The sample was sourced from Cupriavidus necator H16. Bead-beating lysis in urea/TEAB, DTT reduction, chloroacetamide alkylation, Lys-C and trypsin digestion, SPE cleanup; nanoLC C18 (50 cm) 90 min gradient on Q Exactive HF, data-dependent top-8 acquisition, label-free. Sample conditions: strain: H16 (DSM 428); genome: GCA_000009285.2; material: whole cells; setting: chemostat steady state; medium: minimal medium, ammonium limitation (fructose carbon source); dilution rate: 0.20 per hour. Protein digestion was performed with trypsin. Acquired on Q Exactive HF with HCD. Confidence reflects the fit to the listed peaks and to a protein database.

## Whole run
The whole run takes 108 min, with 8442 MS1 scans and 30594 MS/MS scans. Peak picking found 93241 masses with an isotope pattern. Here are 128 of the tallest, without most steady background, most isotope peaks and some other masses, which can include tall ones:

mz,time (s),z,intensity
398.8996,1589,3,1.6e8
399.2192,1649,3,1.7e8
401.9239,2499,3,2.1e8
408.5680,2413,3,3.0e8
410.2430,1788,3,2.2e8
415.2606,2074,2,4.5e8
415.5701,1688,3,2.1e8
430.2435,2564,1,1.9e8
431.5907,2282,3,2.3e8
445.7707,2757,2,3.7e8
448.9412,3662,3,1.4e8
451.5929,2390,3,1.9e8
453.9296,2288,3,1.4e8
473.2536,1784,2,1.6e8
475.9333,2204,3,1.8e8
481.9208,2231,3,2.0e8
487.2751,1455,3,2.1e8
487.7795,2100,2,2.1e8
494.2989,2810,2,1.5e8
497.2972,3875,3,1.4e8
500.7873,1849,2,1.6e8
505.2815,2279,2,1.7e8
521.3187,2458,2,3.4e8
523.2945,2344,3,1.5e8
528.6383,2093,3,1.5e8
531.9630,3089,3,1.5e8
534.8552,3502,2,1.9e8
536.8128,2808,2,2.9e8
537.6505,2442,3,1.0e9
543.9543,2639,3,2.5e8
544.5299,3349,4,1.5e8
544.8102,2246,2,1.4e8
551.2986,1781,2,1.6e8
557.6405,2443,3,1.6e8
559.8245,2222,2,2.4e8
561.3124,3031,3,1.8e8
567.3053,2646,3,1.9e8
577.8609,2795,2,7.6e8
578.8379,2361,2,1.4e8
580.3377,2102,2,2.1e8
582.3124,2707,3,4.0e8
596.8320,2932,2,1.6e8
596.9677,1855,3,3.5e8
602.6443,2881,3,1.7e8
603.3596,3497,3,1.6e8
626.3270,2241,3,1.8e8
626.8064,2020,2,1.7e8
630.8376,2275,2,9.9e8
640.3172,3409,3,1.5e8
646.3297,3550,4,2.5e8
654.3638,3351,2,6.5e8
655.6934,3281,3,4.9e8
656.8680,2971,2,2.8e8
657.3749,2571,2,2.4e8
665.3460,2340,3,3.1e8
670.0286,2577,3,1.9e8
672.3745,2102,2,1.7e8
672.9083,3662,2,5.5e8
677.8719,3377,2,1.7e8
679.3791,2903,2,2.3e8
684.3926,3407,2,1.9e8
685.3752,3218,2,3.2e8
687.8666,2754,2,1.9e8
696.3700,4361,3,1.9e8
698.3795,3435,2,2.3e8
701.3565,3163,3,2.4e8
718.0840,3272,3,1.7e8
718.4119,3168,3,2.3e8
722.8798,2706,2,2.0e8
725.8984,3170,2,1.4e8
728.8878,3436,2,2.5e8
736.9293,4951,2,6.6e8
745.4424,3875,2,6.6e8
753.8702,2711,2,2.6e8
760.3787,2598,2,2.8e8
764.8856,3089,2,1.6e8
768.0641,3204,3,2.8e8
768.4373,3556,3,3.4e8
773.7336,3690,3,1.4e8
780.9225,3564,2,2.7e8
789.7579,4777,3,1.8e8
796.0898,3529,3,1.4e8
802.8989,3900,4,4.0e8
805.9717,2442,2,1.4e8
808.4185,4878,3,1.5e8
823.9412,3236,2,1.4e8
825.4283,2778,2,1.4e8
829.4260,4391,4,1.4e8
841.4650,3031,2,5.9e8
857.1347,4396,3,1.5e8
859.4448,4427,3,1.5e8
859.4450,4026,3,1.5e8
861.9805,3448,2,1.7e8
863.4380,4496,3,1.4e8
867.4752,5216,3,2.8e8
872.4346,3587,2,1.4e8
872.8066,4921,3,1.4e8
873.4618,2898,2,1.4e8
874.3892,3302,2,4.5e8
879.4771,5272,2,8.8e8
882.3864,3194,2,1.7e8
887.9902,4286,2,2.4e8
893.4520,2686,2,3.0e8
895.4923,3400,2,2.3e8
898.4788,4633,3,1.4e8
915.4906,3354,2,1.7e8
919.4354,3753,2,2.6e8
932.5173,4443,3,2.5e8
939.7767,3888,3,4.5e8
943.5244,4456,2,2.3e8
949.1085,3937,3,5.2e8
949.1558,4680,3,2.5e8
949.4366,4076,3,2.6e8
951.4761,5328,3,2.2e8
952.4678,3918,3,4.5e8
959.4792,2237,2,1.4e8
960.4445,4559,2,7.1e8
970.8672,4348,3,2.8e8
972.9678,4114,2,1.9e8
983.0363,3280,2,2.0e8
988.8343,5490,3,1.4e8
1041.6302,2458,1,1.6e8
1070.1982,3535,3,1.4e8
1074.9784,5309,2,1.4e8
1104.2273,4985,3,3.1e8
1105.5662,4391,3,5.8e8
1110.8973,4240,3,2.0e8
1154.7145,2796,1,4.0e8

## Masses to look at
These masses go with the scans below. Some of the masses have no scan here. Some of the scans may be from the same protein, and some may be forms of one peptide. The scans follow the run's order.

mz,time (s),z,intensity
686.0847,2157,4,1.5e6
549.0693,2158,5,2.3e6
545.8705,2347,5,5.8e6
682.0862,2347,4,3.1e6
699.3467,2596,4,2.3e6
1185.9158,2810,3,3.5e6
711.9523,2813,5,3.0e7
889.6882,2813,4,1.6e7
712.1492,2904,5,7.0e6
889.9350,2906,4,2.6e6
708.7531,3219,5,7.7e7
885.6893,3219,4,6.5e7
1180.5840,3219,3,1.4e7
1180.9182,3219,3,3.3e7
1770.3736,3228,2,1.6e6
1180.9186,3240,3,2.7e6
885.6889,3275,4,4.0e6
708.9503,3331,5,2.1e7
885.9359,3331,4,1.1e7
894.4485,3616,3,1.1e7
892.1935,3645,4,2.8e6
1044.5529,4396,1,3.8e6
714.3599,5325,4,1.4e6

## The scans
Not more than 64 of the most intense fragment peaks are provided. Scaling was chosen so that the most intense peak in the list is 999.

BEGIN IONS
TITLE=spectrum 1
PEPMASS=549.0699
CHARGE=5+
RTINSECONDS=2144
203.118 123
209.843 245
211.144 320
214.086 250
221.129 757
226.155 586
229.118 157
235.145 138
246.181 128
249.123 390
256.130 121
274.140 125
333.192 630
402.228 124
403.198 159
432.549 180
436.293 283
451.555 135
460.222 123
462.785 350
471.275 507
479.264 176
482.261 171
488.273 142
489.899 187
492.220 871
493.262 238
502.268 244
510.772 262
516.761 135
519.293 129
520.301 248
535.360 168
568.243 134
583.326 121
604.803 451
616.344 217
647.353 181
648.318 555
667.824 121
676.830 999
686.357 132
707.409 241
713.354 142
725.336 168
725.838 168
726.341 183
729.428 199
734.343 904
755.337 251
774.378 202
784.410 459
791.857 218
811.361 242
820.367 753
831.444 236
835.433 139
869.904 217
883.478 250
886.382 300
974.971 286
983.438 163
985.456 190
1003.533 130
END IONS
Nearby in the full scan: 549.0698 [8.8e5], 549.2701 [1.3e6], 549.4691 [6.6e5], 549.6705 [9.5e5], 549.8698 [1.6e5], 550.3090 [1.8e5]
Interpreted peaks: 211.14: int(PI) | 221.13: int(TF-CO) | 226.16: int(PK) | 249.12: int(TF) | 256.13: b3-H2O | 274.14: b3 | 333.19: y2 | 403.20: b4-H2O | 432.55: y11+++ | 436.29: int(PKPI) | 451.56: y12+++ | 482.26: int(PIVGD) | 489.90: y13+++ | 493.26: b9-H2O++ | 502.27: b9++ | 510.77: y8++ | 519.29: y4 | 535.36: int(PKPIV) | 568.24: b5 | 604.80: y10++ | 647.35: y5 | 648.32: y11++ | 667.82: y12-H2O++ | 676.83: y12++ | 725.34: y13-H2O++ | 725.84: y13-H2O++ isotope | 726.34: y13-H2O++ 2nd isotope | 734.34: y13++ | 774.38: y21+++ | 784.41: y6 | 791.86: y14++ | 811.36: y15-H2O++ | 820.37: y15++ | 869.90: y16++ | 883.48: y7 | 974.97: y18++ | 1003.53: b9
Best match: TATFM(ox)PKPIVGDN(deam)GSGMHVHQSVWK 99%

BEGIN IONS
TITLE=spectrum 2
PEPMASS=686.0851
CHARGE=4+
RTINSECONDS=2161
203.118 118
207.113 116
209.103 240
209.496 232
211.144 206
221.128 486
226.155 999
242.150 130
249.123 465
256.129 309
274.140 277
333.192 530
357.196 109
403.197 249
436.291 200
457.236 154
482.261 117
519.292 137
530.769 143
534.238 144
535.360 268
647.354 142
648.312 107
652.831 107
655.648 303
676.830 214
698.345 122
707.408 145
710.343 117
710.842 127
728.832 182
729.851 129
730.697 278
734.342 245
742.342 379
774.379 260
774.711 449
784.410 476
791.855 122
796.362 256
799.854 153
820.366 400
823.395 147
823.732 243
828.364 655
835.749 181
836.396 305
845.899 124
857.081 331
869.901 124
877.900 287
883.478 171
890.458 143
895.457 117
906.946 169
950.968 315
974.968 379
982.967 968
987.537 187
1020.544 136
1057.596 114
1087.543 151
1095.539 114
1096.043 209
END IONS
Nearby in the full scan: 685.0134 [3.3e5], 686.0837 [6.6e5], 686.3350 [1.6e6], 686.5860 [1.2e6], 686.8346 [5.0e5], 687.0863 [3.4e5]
The same neutral mass as scan 1, at another charge and at about the same time. A modification may sit on another residue here, which would move the fragments between the two sites. Recurring here: that scan's b3, y2, y4, y5, y6, y7 and y21+++.
Interpreted peaks: 211.14: int(PI) | 221.13: int(TF-CO) | 226.16: int(PK) | 249.12: int(TF) | 256.13: b3-H2O | 274.14: b3 | 333.19: y2 | 357.20: int(MPK) | 403.20: b4-H2O | 436.29: int(PKPI) | 482.26: int(PIVGD) | 519.29: y4 | 534.24: b5-H2O | 535.36: int(PKPIV) | 647.35: y5 | 655.65: y18+++ | 698.35: y19+++ | 710.34: y13-CH4SO++ | 710.84: y13-CH4SO++ isotope | 730.70: y20+++ | 742.34: y13++ | 774.38: y21+++ | 774.71: y21+++ isotope | 784.41: y6 | 796.36: y15-CH4SO++ | 799.85: y14++ | 823.40: y22+++ | 823.73: y22+++ isotope | 828.36: y15++ | 845.90: y16-CH4SO++ | 857.08: y23+++ | 877.90: y16++ | 883.48: y7 | 950.97: y18-CH4SO++ | 982.97: y18++ | 987.54: b9 | 1020.54: y8 | 1095.54: y20++ | 1096.04: y20++ isotope
Best match: TATFMPKPIVGDN(deam)GSGM(ox)HVHQSVWK 65%; TATFM(ox)PKPIVGDN(deam)GSGMHVHQSVWK 25%
The doubt is over which residue is modified.

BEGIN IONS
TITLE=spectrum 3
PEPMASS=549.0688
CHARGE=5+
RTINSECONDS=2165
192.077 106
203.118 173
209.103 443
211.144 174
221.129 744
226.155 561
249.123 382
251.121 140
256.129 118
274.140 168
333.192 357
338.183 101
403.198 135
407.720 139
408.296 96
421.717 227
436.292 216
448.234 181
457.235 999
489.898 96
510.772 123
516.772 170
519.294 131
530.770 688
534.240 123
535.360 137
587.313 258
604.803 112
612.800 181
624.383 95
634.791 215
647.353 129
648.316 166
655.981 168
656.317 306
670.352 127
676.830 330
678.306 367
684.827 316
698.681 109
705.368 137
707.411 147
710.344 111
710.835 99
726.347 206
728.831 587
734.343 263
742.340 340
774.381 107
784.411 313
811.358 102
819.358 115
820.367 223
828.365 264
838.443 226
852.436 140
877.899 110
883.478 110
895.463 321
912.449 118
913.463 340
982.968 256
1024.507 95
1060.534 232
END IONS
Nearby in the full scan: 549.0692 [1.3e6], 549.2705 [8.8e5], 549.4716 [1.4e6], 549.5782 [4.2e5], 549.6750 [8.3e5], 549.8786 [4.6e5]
The same precursor as scan 1 and at about the same time. A modification may sit on another residue here, which would move the fragments between the two sites. Recurring here: scan 1's b3, y2, y4, y5, y6, y7, y8++ and y21+++.
Interpreted peaks: 256.13: b3-H2O | 274.14: b3 | 333.19: y2 | 403.20: b4-H2O | 436.29: int(PKPI) | 510.77: y8++ | 519.29: y4 | 534.24: b5-H2O | 535.36: int(PKPIV) | 612.80: y10++ | 647.35: y5 | 656.32: y11++ | 684.83: y12++ | 710.34: y13-CH4SO++ | 742.34: y13++ | 774.38: y21+++ | 784.41: y6 | 819.36: y15-H2O++ | 828.37: y15++ | 877.90: y16++ | 883.48: y7 | 982.97: y18++
Best match: TATFMPKPIVGDN(deam)GSGM(ox)HVHQSVWK 98%

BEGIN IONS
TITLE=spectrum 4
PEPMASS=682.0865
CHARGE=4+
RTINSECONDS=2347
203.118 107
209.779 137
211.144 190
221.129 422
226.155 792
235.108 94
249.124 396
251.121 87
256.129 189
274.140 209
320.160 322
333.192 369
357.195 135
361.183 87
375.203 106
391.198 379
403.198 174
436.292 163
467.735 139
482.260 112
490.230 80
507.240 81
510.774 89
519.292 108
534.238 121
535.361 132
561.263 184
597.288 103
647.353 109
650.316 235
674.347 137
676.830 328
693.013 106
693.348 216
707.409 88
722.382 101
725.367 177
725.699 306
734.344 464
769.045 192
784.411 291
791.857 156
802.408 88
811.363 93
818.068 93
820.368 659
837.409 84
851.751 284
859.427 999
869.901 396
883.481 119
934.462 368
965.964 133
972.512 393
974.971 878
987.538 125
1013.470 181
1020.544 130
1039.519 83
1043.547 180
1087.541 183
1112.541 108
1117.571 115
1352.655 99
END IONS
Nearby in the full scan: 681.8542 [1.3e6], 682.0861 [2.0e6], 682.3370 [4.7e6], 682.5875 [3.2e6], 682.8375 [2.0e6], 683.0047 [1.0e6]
Relative to scan 3, this peptide measures about 15.99 Da lighter. Shared peaks include that scan's b3, y2, y4, y5, y6, y7 and y8++. Moved by the same mass, divided by the ion's charge: scan 3's y12++ to 676.83, y13++ to 734.34, y15++ to 820.37, y16++ to 869.90, y18++ to 974.97.
Interpreted peaks: 211.14: int(PI) | 221.13: int(TF-CO) | 226.16: int(PK) | 249.12: int(TF) | 256.13: b3-H2O | 274.14: b3 | 320.16: int(ATF) | 333.19: y2 | 357.20: int(MPK) | 403.20: b4-H2O | 436.29: int(PKPI) | 482.26: int(PIVGD) | 510.77: y8++ | 519.29: y4 | 534.24: b5-H2O | 535.36: int(PKPIV) | 597.29: int(PIVGDN(deam)) | 647.35: y5 | 650.32: y18+++ | 676.83: y12++ | 693.01: y19+++ | 693.35: y19+++ isotope | 725.37: y20+++ | 725.70: y20+++ isotope | 734.34: y13++ | 769.05: y21+++ | 784.41: y6 | 791.86: y14++ | 811.36: y15-H2O++ | 818.07: y22+++ | 820.37: y15++ | 851.75: y23+++ | 869.90: y16++ | 883.48: y7 | 965.96: y18-H2O++ | 974.97: y18++ | 987.54: b9 | 1020.54: y8 | 1087.54: y20++ | 1352.66: y12
Best match: TATFMPKPIVGDN(deam)GSGMHVHQSVWK 99%

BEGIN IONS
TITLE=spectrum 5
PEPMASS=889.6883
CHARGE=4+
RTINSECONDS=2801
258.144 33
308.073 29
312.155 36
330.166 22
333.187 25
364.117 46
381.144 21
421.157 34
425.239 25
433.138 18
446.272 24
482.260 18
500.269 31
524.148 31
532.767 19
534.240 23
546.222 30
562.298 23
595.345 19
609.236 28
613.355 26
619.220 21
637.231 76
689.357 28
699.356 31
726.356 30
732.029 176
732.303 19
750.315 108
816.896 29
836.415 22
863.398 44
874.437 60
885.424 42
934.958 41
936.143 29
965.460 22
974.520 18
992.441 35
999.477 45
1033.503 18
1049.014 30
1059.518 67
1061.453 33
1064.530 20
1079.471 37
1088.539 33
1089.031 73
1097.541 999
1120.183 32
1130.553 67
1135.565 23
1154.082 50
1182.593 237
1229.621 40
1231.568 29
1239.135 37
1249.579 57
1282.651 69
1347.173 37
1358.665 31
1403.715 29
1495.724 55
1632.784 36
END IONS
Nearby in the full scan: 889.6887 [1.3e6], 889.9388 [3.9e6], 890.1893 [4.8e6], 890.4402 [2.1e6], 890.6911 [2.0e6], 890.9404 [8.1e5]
Interpreted peaks: 258.14: int(SLG) | 308.07: int(M(ox)C(cam)) | 312.16: int(LES-H2O) | 330.17: int(LES) | 333.19: y3 | 364.12: b3 | 421.16: int(M(ox)C(cam)L) | 425.24: int(PVEV) | 446.27: y4 | 524.15: b4 | 534.24: int(M(ox)C(cam)LI) | 562.30: int(PVEVH) | 609.24: a5 | 619.22: b5-H2O | 637.23: b5 | 689.36: y6 | 699.36: int(PVEVHH) | 732.03: y20+++ | 732.30: b6-H2O | 750.32: b6 | 816.90: y15++ | 863.40: b7 | 874.44: y8 | 885.42: y16++ | 934.96: y17++ | 936.14: y26+++ | 992.44: b8 | 999.48: y18++ | 1049.01: y19++ | 1059.52: y10 | 1061.45: b9-H2O | 1079.47: b9 | 1088.54: y20-H2O++ | 1089.03: y20-NH3++ | 1097.54: y20++ | 1130.55: y11 | 1154.08: y21++ | 1182.59: y22++ | 1229.62: y12 | 1231.57: b11-H2O | 1239.14: y23++ | 1249.58: b11 | 1282.65: y24++ | 1347.17: y25++ | 1358.67: y13 | 1403.72: y26++ | 1495.72: y14 | 1632.78: y15
Best match: SEM(ox)C(cam)LILESLGIPVEVHHHEVAGQGQNEIGTR 99%

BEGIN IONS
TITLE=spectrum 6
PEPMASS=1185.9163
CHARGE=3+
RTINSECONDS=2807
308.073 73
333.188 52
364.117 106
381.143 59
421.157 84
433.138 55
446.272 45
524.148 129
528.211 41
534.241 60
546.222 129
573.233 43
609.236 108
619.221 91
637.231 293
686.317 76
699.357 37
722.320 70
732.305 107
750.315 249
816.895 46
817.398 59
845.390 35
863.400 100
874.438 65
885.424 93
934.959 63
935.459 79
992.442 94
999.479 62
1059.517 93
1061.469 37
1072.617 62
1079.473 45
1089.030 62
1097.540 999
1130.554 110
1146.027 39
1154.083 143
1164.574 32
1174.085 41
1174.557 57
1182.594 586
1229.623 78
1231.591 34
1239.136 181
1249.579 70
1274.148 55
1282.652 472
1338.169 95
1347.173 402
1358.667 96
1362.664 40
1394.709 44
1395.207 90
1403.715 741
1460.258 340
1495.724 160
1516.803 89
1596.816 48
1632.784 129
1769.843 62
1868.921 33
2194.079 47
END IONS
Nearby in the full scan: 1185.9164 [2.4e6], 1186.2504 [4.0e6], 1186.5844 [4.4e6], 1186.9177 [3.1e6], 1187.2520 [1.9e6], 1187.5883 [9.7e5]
Same neutral mass as scan 5, in a different charge state and at about the same time. The peaks in common include that scan's y18++, y20++, y21++, y22++, y23++, y24++, y25++ and y26++.
Interpreted peaks: 308.07: int(M(ox)C(cam)) | 333.19: y3 | 364.12: b3 | 421.16: int(M(ox)C(cam)L) | 446.27: y4 | 524.15: b4 | 534.24: int(M(ox)C(cam)LI) | 573.23: b5-CH4SO | 609.24: a5 | 619.22: b5-H2O | 637.23: b5 | 686.32: b6-CH4SO | 699.36: int(PVEVHH) | 722.32: a6 | 732.31: b6-H2O | 750.32: b6 | 816.90: y15++ | 817.40: y15++ isotope | 845.39: b7-H2O | 863.40: b7 | 874.44: y8 | 885.42: y16++ | 934.96: y17++ | 935.46: y17++ isotope | 992.44: b8 | 999.48: y18++ | 1059.52: y10 | 1061.47: b9-H2O | 1079.47: b9 | 1089.03: y20-NH3++ | 1097.54: y20++ | 1130.55: y11 | 1154.08: y21++ | 1174.09: y22-NH3++ | 1174.56: b10-H2O | 1182.59: y22++ | 1229.62: y12 | 1239.14: y23++ | 1249.58: b11 | 1274.15: y24-NH3++ | 1282.65: y24++ | 1338.17: y25-H2O++ | 1347.17: y25++ | 1358.67: y13 | 1362.66: b12 | 1394.71: y26-H2O++ | 1395.21: y26-NH3++ | 1403.72: y26++ | 1460.26: y27++ | 1495.72: y14 | 1516.80: y28++ | 1596.82: y29++ | 1632.78: y15 | 1769.84: y16 | 1868.92: y17 | 2194.08: y20
Best match: SEM(ox)C(cam)LILESLGIPVEVHHHEVAGQGQNEIGTR 99%

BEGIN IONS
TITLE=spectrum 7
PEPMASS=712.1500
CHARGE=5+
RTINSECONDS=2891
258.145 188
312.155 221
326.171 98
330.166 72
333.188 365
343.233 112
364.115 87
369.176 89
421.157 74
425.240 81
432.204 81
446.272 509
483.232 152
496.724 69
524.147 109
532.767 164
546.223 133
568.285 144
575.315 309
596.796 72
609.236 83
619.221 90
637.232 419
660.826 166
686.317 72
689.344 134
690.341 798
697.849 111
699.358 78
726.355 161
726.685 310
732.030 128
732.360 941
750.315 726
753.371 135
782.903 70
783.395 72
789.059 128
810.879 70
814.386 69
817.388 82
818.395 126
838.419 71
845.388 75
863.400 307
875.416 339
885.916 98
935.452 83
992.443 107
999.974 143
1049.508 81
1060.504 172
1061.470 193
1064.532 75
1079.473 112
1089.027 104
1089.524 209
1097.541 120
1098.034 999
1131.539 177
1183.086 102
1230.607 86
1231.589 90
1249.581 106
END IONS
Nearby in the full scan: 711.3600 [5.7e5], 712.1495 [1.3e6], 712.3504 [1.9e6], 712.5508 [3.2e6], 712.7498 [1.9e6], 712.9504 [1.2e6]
Relative to scan 6, the neutral mass is about 0.99 Da heavier. The peaks in common include scan 6's b5, b6, b7, b8, b9, b11, y3 and y4. Shifted by that mass, divided by the ion's charge: scan 6's y8 to 875.42, y10 to 1060.50, y11 to 1131.54, y12 to 1230.61, y15++ to 817.39.
Interpreted peaks: 258.15: int(SLG) | 312.16: int(LES-H2O) | 326.17: int(PVE) | 330.17: int(LES) | 333.19: y3 | 364.12: b3 | 421.16: int(M(ox)C(cam)L) | 425.24: int(PVEV) | 446.27: y4 | 524.15: b4 | 575.32: y5 | 609.24: a5 | 619.22: b5-H2O | 637.23: b5 | 686.32: b6-CH4SO | 690.34: y6 | 699.36: int(PVEVHH) | 732.36: y20+++ | 750.32: b6 | 789.06: y22+++ | 817.39: y15++ | 818.40: y7 | 845.39: b7-H2O | 863.40: b7 | 875.42: y8 | 885.92: y16++ | 935.45: y17++ | 992.44: b8 | 999.97: y18++ | 1049.51: y19++ | 1060.50: y10 | 1061.47: b9-H2O | 1079.47: b9 | 1089.03: y20-H2O++ | 1089.52: y20-NH3++ | 1098.03: y20++ | 1131.54: y11 | 1183.09: y22++ | 1230.61: y12 | 1249.58: b11
Best match: SEM(ox)C(cam)LILESLGIPVEVHHHEVAGQGQN(deam)EIGTR 99%

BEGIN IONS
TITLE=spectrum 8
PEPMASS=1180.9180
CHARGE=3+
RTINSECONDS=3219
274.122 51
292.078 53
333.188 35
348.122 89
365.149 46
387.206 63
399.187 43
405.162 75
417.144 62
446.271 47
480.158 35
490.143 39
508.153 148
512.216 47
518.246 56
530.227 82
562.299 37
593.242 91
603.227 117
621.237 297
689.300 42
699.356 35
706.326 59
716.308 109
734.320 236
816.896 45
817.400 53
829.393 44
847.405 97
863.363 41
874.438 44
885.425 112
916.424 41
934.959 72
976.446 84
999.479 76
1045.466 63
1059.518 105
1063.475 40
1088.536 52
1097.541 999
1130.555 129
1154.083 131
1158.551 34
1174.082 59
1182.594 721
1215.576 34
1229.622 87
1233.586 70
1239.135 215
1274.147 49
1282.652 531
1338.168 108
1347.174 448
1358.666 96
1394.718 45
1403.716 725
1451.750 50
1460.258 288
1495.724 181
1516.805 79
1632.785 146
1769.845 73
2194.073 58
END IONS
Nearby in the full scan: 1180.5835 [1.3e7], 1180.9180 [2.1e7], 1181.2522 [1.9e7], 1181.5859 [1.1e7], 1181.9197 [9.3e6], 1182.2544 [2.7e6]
Interpreted peaks: 274.12: int(C(cam)L) | 292.08: int(MC(cam)) | 333.19: y3 | 348.12: b3 | 387.21: int(C(cam)LI) | 405.16: int(MC(cam)L) | 446.27: y4 | 480.16: a4 | 490.14: b4-H2O | 508.15: b4 | 518.25: int(MC(cam)LI) | 562.30: int(PVEVH) | 593.24: a5 | 603.23: b5-H2O | 621.24: b5 | 699.36: int(PVEVHH) | 706.33: a6 | 716.31: b6-H2O | 734.32: b6 | 816.90: y15++ | 817.40: y15++ isotope | 829.39: b7-H2O | 847.41: b7 | 874.44: y8 | 885.43: y16++ | 934.96: y17++ | 976.45: b8 | 999.48: y18++ | 1045.47: b9-H2O | 1059.52: y10 | 1063.48: b9 | 1088.54: y20-H2O++ | 1097.54: y20++ | 1130.56: y11 | 1154.08: y21++ | 1158.55: b10-H2O | 1174.08: y22-NH3++ | 1182.59: y22++ | 1215.58: b11-H2O | 1229.62: y12 | 1233.59: b11 | 1239.14: y23++ | 1274.15: y24-NH3++ | 1282.65: y24++ | 1338.17: y25-H2O++ | 1347.17: y25++ | 1358.67: y13 | 1394.72: y26-H2O++ | 1403.72: y26++ | 1451.75: y27-NH3++ | 1460.26: y27++ | 1495.72: y14 | 1516.81: y28++ | 1632.79: y15 | 1769.85: y16 | 2194.07: y20
Best match: SEMC(cam)LILESLGIPVEVHHHEVAGQGQNEIGTR at M+1 99%

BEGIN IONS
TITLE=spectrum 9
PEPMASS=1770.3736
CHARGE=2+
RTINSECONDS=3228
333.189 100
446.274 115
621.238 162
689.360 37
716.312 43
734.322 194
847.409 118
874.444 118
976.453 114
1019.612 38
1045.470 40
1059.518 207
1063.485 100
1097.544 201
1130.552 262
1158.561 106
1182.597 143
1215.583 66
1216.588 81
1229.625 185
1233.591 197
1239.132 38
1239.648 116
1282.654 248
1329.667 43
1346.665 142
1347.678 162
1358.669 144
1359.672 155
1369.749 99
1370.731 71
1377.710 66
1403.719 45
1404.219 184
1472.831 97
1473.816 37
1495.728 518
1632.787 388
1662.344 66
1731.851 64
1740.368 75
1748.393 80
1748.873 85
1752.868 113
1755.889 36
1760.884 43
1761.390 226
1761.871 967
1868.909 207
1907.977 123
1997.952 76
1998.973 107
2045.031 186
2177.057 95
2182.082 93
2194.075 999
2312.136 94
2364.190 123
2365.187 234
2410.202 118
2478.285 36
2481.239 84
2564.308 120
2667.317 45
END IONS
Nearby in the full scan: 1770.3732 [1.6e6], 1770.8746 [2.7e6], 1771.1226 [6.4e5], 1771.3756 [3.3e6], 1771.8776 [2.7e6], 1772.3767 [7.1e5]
Relative to scan 5, this peptide measures about 15.99 Da lighter. Shared peaks include scan 5's y13, y14, y15, y20++, y22++, y23++, y24++ and y26++. Shifted by that mass: that scan's b5 to 621.24, b6 to 734.32, b7 to 847.41, b8 to 976.45, b9 to 1063.49.
Interpreted peaks: 333.19: y3 | 446.27: y4 | 621.24: b5 | 689.36: y6 | 716.31: b6-H2O | 734.32: b6 | 847.41: b7 | 874.44: y8 | 976.45: b8 | 1045.47: b9-H2O | 1059.52: y10 | 1063.49: b9 | 1097.54: y20++ | 1130.55: y11 | 1158.56: b10-H2O | 1182.60: y22++ | 1215.58: b11-H2O | 1216.59: b11-H2O isotope | 1229.63: y12 | 1233.59: b11 | 1239.13: y23++ | 1282.65: y24++ | 1346.67: b12 | 1347.68: b12 isotope | 1358.67: y13 | 1359.67: y13 isotope | 1403.72: y26++ | 1495.73: y14 | 1632.79: y15 | 1662.34: y30++ | 1761.39: prec-H2O++ | 1761.87: prec-NH3++ | 1868.91: y17 | 1907.98: b17 | 1997.95: y18 | 2045.03: b18 | 2177.06: y20-NH3 | 2182.08: b19 | 2194.08: y20 | 2364.19: y22 | 2365.19: y22 isotope | 2410.20: b21 | 2481.24: b22 | 2564.31: y24
Best match: SEMC(cam)LILESLGIPVEVHHHEVAGQGQNEIGTR 85%; SEMC(cam)LILESLGIPVEHVHHEVAGQGQNEIGTR 15%
The order of two neighbouring residues is in doubt.

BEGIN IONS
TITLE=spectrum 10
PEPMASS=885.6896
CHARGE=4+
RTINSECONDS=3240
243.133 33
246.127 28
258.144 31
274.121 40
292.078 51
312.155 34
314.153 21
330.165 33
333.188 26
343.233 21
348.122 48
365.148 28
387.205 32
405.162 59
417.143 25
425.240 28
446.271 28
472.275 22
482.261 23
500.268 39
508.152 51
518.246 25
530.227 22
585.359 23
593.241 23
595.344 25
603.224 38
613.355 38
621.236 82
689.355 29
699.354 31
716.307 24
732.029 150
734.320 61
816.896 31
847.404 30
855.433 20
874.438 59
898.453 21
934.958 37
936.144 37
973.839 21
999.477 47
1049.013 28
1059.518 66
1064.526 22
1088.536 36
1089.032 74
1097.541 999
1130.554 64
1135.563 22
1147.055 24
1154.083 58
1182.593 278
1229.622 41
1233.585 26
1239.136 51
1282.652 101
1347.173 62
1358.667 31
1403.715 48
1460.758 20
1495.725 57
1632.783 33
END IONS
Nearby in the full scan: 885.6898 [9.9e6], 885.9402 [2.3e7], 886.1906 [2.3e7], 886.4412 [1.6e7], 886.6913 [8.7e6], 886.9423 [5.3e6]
The same neutral mass as scan 9, in a different charge state and at about the same time. Shared peaks include that scan's y13, y14, y15, y20++, y22++, y23++, y24++ and y26++.
Interpreted peaks: 243.13: int(LE) | 246.13: int(C(cam)L-CO) | 258.14: int(SLG) | 274.12: int(C(cam)L) | 292.08: int(MC(cam)) | 312.16: int(LES-H2O) | 330.17: int(LES) | 333.19: y3 | 348.12: b3 | 387.21: int(C(cam)LI) | 405.16: int(MC(cam)L) | 425.24: int(PVEV) | 446.27: y4 | 508.15: b4 | 518.25: int(MC(cam)LI) | 593.24: a5 | 603.22: b5-H2O | 621.24: b5 | 689.36: y6 | 699.35: int(PVEVHH) | 716.31: b6-H2O | 732.03: y20+++ | 734.32: b6 | 816.90: y15++ | 847.40: b7 | 855.43: y24+++ | 874.44: y8 | 898.45: y25+++ | 934.96: y17++ | 936.14: y26+++ | 973.84: y27+++ | 999.48: y18++ | 1049.01: y19++ | 1059.52: y10 | 1088.54: y20-H2O++ | 1089.03: y20-NH3++ | 1097.54: y20++ | 1130.55: y11 | 1147.06: b20-H2O++ | 1154.08: y21++ | 1182.59: y22++ | 1229.62: y12 | 1233.59: b11 | 1239.14: y23++ | 1282.65: y24++ | 1347.17: y25++ | 1358.67: y13 | 1403.72: y26++ | 1495.73: y14 | 1632.78: y15
Best match: SEMC(cam)LILESLGIPVEVHHHEVAGQGQNEIGTR 99%

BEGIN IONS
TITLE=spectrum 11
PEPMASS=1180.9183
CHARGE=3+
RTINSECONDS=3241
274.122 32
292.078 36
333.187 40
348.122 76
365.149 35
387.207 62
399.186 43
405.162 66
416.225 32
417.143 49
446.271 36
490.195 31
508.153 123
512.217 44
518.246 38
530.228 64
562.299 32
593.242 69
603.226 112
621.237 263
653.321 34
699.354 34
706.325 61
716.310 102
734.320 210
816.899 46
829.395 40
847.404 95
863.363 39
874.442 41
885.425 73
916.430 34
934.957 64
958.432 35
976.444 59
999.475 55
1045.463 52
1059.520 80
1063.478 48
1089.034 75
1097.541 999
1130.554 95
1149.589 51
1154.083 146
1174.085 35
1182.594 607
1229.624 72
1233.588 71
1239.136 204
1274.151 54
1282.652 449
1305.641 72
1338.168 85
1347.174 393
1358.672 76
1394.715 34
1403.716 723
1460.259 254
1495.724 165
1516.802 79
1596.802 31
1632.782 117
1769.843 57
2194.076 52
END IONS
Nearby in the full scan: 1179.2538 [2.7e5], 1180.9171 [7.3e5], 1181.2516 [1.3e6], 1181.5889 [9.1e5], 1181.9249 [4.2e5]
Interpreted peaks: 274.12: int(C(cam)L) | 292.08: int(MC(cam)) | 333.19: y3 | 348.12: b3 | 387.21: int(C(cam)LI) | 405.16: int(MC(cam)L) | 446.27: y4 | 508.15: b4 | 518.25: int(MC(cam)LI) | 562.30: int(PVEVH) | 593.24: a5 | 603.23: b5-H2O | 621.24: b5 | 699.35: int(PVEVHH) | 706.33: a6 | 716.31: b6-H2O | 734.32: b6 | 816.90: y15++ | 829.40: b7-H2O | 847.40: b7 | 874.44: y8 | 885.43: y16++ | 934.96: y17++ | 958.43: b8-H2O | 976.44: b8 | 999.48: y18++ | 1045.46: b9-H2O | 1059.52: y10 | 1063.48: b9 | 1089.03: y20-NH3++ | 1097.54: y20++ | 1130.55: y11 | 1154.08: y21++ | 1174.09: y22-NH3++ | 1182.59: y22++ | 1229.62: y12 | 1233.59: b11 | 1239.14: y23++ | 1282.65: y24++ | 1338.17: y25-H2O++ | 1347.17: y25++ | 1358.67: y13 | 1394.72: y26-H2O++ | 1403.72: y26++ | 1460.26: y27++ | 1495.72: y14 | 1516.80: y28++ | 1596.80: y29++ | 1632.78: y15 | 1769.84: y16 | 2194.08: y20
Best match: SEMC(cam)LILESLGIPVEVHHHEVAGQGQNEIGTR at M+1 99%

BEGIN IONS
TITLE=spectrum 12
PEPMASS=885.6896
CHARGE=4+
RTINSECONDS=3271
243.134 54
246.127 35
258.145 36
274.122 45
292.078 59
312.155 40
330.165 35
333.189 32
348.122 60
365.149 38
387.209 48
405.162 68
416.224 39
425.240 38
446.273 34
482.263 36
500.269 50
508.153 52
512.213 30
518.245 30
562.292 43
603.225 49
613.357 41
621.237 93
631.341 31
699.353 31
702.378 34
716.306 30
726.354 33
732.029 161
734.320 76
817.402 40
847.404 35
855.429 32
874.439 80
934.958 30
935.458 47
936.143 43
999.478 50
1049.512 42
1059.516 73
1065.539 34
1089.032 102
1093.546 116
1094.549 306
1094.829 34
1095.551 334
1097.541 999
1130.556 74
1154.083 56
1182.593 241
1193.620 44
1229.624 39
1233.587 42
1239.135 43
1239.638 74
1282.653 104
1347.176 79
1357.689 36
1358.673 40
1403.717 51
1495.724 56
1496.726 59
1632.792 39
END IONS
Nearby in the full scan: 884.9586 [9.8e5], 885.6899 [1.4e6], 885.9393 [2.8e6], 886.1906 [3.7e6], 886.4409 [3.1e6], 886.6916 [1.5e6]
The same precursor as scan 10. Recurring here: scan 10's y21++, y22++, y23++, y24++, y24+++, y25++, y26++ and y26+++.
Interpreted peaks: 243.13: int(LE) | 246.13: int(C(cam)L-CO) | 258.15: int(SLG) | 274.12: int(C(cam)L) | 292.08: int(MC(cam)) | 312.16: int(LES-H2O) | 330.17: int(LES) | 333.19: y3 | 348.12: b3 | 387.21: int(C(cam)LI) | 405.16: int(MC(cam)L) | 425.24: int(PVEV) | 446.27: y4 | 508.15: b4 | 518.25: int(MC(cam)LI) | 603.23: b5-H2O | 621.24: b5 | 699.35: int(PVEVHH) | 716.31: b6-H2O | 732.03: y20+++ | 734.32: b6 | 847.40: b7 | 855.43: y24+++ | 874.44: y8 | 934.96: y17++ | 935.46: y17++ isotope | 936.14: y26+++ | 999.48: y18++ | 1059.52: y10 | 1089.03: y20-NH3++ | 1097.54: y20++ | 1130.56: y11 | 1154.08: y21++ | 1182.59: y22++ | 1229.62: y12 | 1233.59: b11 | 1239.14: y23++ | 1239.64: y23++ isotope | 1282.65: y24++ | 1347.18: y25++ | 1358.67: y13 | 1403.72: y26++ | 1495.72: y14 | 1496.73: y14 isotope | 1632.79: y15
Best match: SEMC(cam)LILESLGIPVEVHHHEVAGQGQNEIGTR 99%

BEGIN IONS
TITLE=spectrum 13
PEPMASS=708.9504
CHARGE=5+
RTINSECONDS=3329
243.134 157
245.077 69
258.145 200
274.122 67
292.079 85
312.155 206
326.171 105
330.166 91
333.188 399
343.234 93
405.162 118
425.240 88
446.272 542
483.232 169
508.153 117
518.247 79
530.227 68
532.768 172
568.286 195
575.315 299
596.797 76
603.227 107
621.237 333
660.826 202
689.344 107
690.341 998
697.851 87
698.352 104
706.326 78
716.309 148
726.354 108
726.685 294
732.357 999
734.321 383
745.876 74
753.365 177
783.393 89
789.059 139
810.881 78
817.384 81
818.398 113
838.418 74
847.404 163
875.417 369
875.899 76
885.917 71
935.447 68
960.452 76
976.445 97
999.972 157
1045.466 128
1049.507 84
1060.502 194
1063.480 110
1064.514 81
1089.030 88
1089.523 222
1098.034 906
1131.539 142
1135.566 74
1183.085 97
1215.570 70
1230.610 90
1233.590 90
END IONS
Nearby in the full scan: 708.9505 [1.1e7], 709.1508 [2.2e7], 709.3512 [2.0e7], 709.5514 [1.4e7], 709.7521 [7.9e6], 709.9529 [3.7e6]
Compared with scan 9, this peptide measures about 0.98 Da heavier. The peaks in common include that scan's b5, b6, b7, b8, b9, b11, y3 and y4. Moved by the same mass: that scan's y6 to 690.34, y8 to 875.42, y10 to 1060.50, y11 to 1131.54, y12 to 1230.61.
Interpreted peaks: 243.13: int(LE) | 245.08: int(N(deam)E) | 258.15: int(SLG) | 274.12: int(C(cam)L) | 292.08: int(MC(cam)) | 312.16: int(LES-H2O) | 326.17: int(PVE) | 330.17: int(LES) | 333.19: y3 | 405.16: int(MC(cam)L) | 425.24: int(PVEV) | 446.27: y4 | 508.15: b4 | 518.25: int(MC(cam)LI) | 575.32: y5 | 603.23: b5-H2O | 621.24: b5 | 690.34: y6 | 706.33: a6 | 716.31: b6-H2O | 732.36: y20+++ | 734.32: b6 | 789.06: y22+++ | 817.38: y15++ | 818.40: y7 | 847.40: b7 | 875.42: y8 | 885.92: y16++ | 935.45: y17++ | 976.45: b8 | 999.97: y18++ | 1045.47: b9-H2O | 1049.51: y19++ | 1060.50: y10 | 1063.48: b9 | 1089.03: y20-H2O++ | 1089.52: y20-NH3++ | 1098.03: y20++ | 1131.54: y11 | 1183.09: y22++ | 1215.57: b11-H2O | 1230.61: y12 | 1233.59: b11
Best match: SEMC(cam)LILESLGIPVEVHHHEVAGQGQN(deam)EIGTR 99%

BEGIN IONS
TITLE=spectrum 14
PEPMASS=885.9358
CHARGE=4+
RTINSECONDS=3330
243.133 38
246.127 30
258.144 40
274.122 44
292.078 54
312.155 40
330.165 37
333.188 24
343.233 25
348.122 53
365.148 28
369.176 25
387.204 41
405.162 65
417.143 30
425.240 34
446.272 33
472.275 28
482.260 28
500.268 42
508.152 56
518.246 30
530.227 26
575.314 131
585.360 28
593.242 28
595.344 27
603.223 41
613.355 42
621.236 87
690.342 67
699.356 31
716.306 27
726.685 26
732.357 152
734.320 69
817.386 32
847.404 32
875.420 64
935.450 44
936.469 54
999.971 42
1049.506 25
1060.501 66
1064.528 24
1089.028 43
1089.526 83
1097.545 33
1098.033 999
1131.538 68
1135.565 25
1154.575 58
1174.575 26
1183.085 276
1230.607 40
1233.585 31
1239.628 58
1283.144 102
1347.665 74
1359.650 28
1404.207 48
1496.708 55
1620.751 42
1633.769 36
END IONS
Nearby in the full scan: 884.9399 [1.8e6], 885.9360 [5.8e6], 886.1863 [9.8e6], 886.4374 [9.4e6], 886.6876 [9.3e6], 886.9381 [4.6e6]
The same neutral mass as scan 13, in a different charge state and at about the same time. Recurring here: that scan's y12, y15++, y17++, y18++, y19++, y20++, y20+++ and y22++.
Interpreted peaks: 243.13: int(LE) | 246.13: int(C(cam)L-CO) | 258.14: int(SLG) | 274.12: int(C(cam)L) | 292.08: int(MC(cam)) | 312.16: int(LES-H2O) | 330.17: int(LES) | 333.19: y3 | 348.12: b3 | 387.20: int(C(cam)LI) | 405.16: int(MC(cam)L) | 425.24: int(PVEV) | 446.27: y4 | 508.15: b4 | 518.25: int(MC(cam)LI) | 575.31: y5 | 593.24: a5 | 603.22: b5-H2O | 621.24: b5 | 690.34: y6 | 699.36: int(PVEVHH) | 716.31: b6-H2O | 732.36: y20+++ | 734.32: b6 | 817.39: y15++ | 847.40: b7 | 875.42: y8 | 935.45: y17++ | 936.47: y26+++ | 999.97: y18++ | 1049.51: y19++ | 1060.50: y10 | 1089.03: y20-H2O++ | 1089.53: y20-NH3++ | 1098.03: y20++ | 1131.54: y11 | 1154.58: y21++ | 1174.58: y22-NH3++ | 1183.09: y22++ | 1230.61: y12 | 1233.59: b11 | 1239.63: y23++ | 1283.14: y24++ | 1347.67: y25++ | 1359.65: y13 | 1404.21: y26++ | 1496.71: y14 | 1633.77: y15
Best match: SEMC(cam)LILESLGIPVEVHHHEVAGQGQN(deam)EIGTR 99%

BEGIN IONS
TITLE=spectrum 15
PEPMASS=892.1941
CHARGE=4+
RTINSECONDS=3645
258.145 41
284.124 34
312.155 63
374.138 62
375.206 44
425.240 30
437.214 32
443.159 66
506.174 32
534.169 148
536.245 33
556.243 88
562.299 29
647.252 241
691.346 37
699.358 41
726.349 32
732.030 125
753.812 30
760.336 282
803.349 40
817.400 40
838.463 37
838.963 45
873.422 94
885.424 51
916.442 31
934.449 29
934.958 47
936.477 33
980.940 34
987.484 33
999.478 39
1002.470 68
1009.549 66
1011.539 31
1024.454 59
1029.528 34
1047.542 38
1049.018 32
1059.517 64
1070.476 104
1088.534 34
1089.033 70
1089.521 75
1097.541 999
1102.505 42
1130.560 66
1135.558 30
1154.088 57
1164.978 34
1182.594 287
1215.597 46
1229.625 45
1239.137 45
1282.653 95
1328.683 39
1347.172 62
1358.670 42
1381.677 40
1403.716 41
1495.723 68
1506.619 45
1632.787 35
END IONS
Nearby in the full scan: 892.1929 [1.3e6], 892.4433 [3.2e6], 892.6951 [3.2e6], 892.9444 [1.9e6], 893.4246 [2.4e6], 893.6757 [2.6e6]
Relative to scan 9, this peptide measures about 26.01 Da heavier. Shared peaks include scan 9's y12, y13, y14, y15, y20++, y22++, y23++ and y26++. Moved by the same mass: scan 9's b5 to 647.25, b6 to 760.34, b7 to 873.42, b8 to 1002.47.
Interpreted peaks: 258.15: int(SLG) | 374.14: b3 | 425.24: int(PVEV) | 437.21: int(HEVA) | 506.17: a4 | 534.17: b4 | 562.30: int(PVEVH) | 647.25: b5 | 699.36: int(PVEVHH) | 732.03: y20+++ | 760.34: b6 | 873.42: b7 | 885.42: y16++ | 934.96: y17++ | 999.48: y18++ | 1002.47: b8 | 1011.54: y28+++ | 1049.02: y19++ | 1059.52: y10 | 1088.53: y20-H2O++ | 1089.03: y20-NH3++ | 1097.54: y20++ | 1130.56: y11 | 1154.09: y21++ | 1182.59: y22++ | 1229.63: y12 | 1239.14: y23++ | 1347.17: y25++ | 1358.67: y13 | 1403.72: y26++ | 1495.72: y14 | 1632.79: y15
Best match: (+26)-SEMC(cam)LILESLGIPVEVHHHEVAGQGQNEIGTR 90%

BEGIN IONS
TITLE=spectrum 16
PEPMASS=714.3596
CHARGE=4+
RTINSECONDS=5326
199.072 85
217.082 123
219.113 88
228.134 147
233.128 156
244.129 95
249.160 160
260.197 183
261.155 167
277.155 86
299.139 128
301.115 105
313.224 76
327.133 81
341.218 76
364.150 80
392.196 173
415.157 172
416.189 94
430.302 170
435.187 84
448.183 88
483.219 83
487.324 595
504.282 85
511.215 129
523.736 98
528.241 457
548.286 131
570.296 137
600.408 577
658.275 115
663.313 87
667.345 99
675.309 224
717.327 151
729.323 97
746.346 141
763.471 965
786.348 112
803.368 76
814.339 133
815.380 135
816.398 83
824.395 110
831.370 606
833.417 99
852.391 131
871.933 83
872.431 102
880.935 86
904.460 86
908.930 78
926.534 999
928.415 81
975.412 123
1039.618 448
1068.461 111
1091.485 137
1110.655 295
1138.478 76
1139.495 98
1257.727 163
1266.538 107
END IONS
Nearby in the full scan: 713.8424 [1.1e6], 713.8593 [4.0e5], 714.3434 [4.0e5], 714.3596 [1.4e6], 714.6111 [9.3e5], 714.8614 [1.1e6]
Interpreted peaks: 199.07: int(SE-H2O) | 217.08: int(SE) | 219.11: int(FA) | 228.13: int(NL) | 249.16: int(LY-CO) | 260.20: y2 | 277.16: int(LY) | 299.14: int(YY-CO) | 301.12: b3 | 327.13: int(YY) | 341.22: int(IGGI) | 364.15: int(SEF) | 415.16: b4 | 430.30: y4 | 435.19: int(SEFA) | 487.32: y5 | 511.22: b5-NH3 | 528.24: b5 | 600.41: y6 | 675.31: b6 | 729.32: b7-NH3 | 746.35: b7 | 763.47: y7 | 786.35: b8-NH3 | 803.37: b8 | 926.53: y8 | 975.41: b10 | 1039.62: y9 | 1110.66: y10 | 1138.48: b11 | 1257.73: y11 | 1266.54: b13
Best match: DGQNLFAGN(deam)GYAGLSEFALYYIGGIIK at M+2 90%

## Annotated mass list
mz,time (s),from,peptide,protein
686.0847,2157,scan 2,TATFMPKPIVGDN(deam)GSGM(ox)HVHQSVWK (site uncertain),glnA1
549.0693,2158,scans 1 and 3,TATFM(ox)PKPIVGDN(deam)GSGMHVHQSVWK,glnA1
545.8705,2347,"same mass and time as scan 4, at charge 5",TATFMPKPIVGDN(deam)GSGMHVHQSVWK,glnA1
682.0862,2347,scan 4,TATFMPKPIVGDN(deam)GSGMHVHQSVWK,glnA1
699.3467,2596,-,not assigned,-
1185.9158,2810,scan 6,SEM(ox)C(cam)LILESLGIPVEVHHHEVAGQGQNEIGTR,glnA1
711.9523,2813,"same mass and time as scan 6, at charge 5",SEM(ox)C(cam)LILESLGIPVEVHHHEVAGQGQNEIGTR,glnA1
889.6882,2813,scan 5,SEM(ox)C(cam)LILESLGIPVEVHHHEVAGQGQNEIGTR,glnA1
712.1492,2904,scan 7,SEM(ox)C(cam)LILESLGIPVEVHHHEVAGQGQN(deam)EIGTR,glnA1
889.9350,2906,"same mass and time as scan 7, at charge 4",SEM(ox)C(cam)LILESLGIPVEVHHHEVAGQGQN(deam)EIGTR,glnA1
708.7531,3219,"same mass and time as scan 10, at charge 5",SEMC(cam)LILESLGIPVEVHHHEVAGQGQNEIGTR,glnA1
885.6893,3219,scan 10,SEMC(cam)LILESLGIPVEVHHHEVAGQGQNEIGTR,glnA1
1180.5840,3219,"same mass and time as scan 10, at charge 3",SEMC(cam)LILESLGIPVEVHHHEVAGQGQNEIGTR,glnA1
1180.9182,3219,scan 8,SEMC(cam)LILESLGIPVEVHHHEVAGQGQNEIGTR at M+1,glnA1
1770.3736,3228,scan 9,SEMC(cam)LILESLGIPVEVHHHEVAGQGQNEIGTR,glnA1
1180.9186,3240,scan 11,SEMC(cam)LILESLGIPVEVHHHEVAGQGQNEIGTR at M+1,glnA1
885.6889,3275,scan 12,SEMC(cam)LILESLGIPVEVHHHEVAGQGQNEIGTR,glnA1
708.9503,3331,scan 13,SEMC(cam)LILESLGIPVEVHHHEVAGQGQN(deam)EIGTR,glnA1
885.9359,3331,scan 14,SEMC(cam)LILESLGIPVEVHHHEVAGQGQN(deam)EIGTR,glnA1
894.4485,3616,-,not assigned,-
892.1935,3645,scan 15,(+26)-SEMC(cam)LILESLGIPVEVHHHEVAGQGQNEIGTR,glnA1
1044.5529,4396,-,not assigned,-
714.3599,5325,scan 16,DGQNLFAGN(deam)GYAGLSEFALYYIGGIIK at M+2,glnA1

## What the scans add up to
- Scans 1, 2, 3, 4, 5, 6, 7, 8, 9, 10, 11, 12, 13, 14, 15 and 16: 3 peptides of Glutamine synthetase (glnA1, Q0K990). These scans cover residues 196-227 and 255-306 of its 471 residues.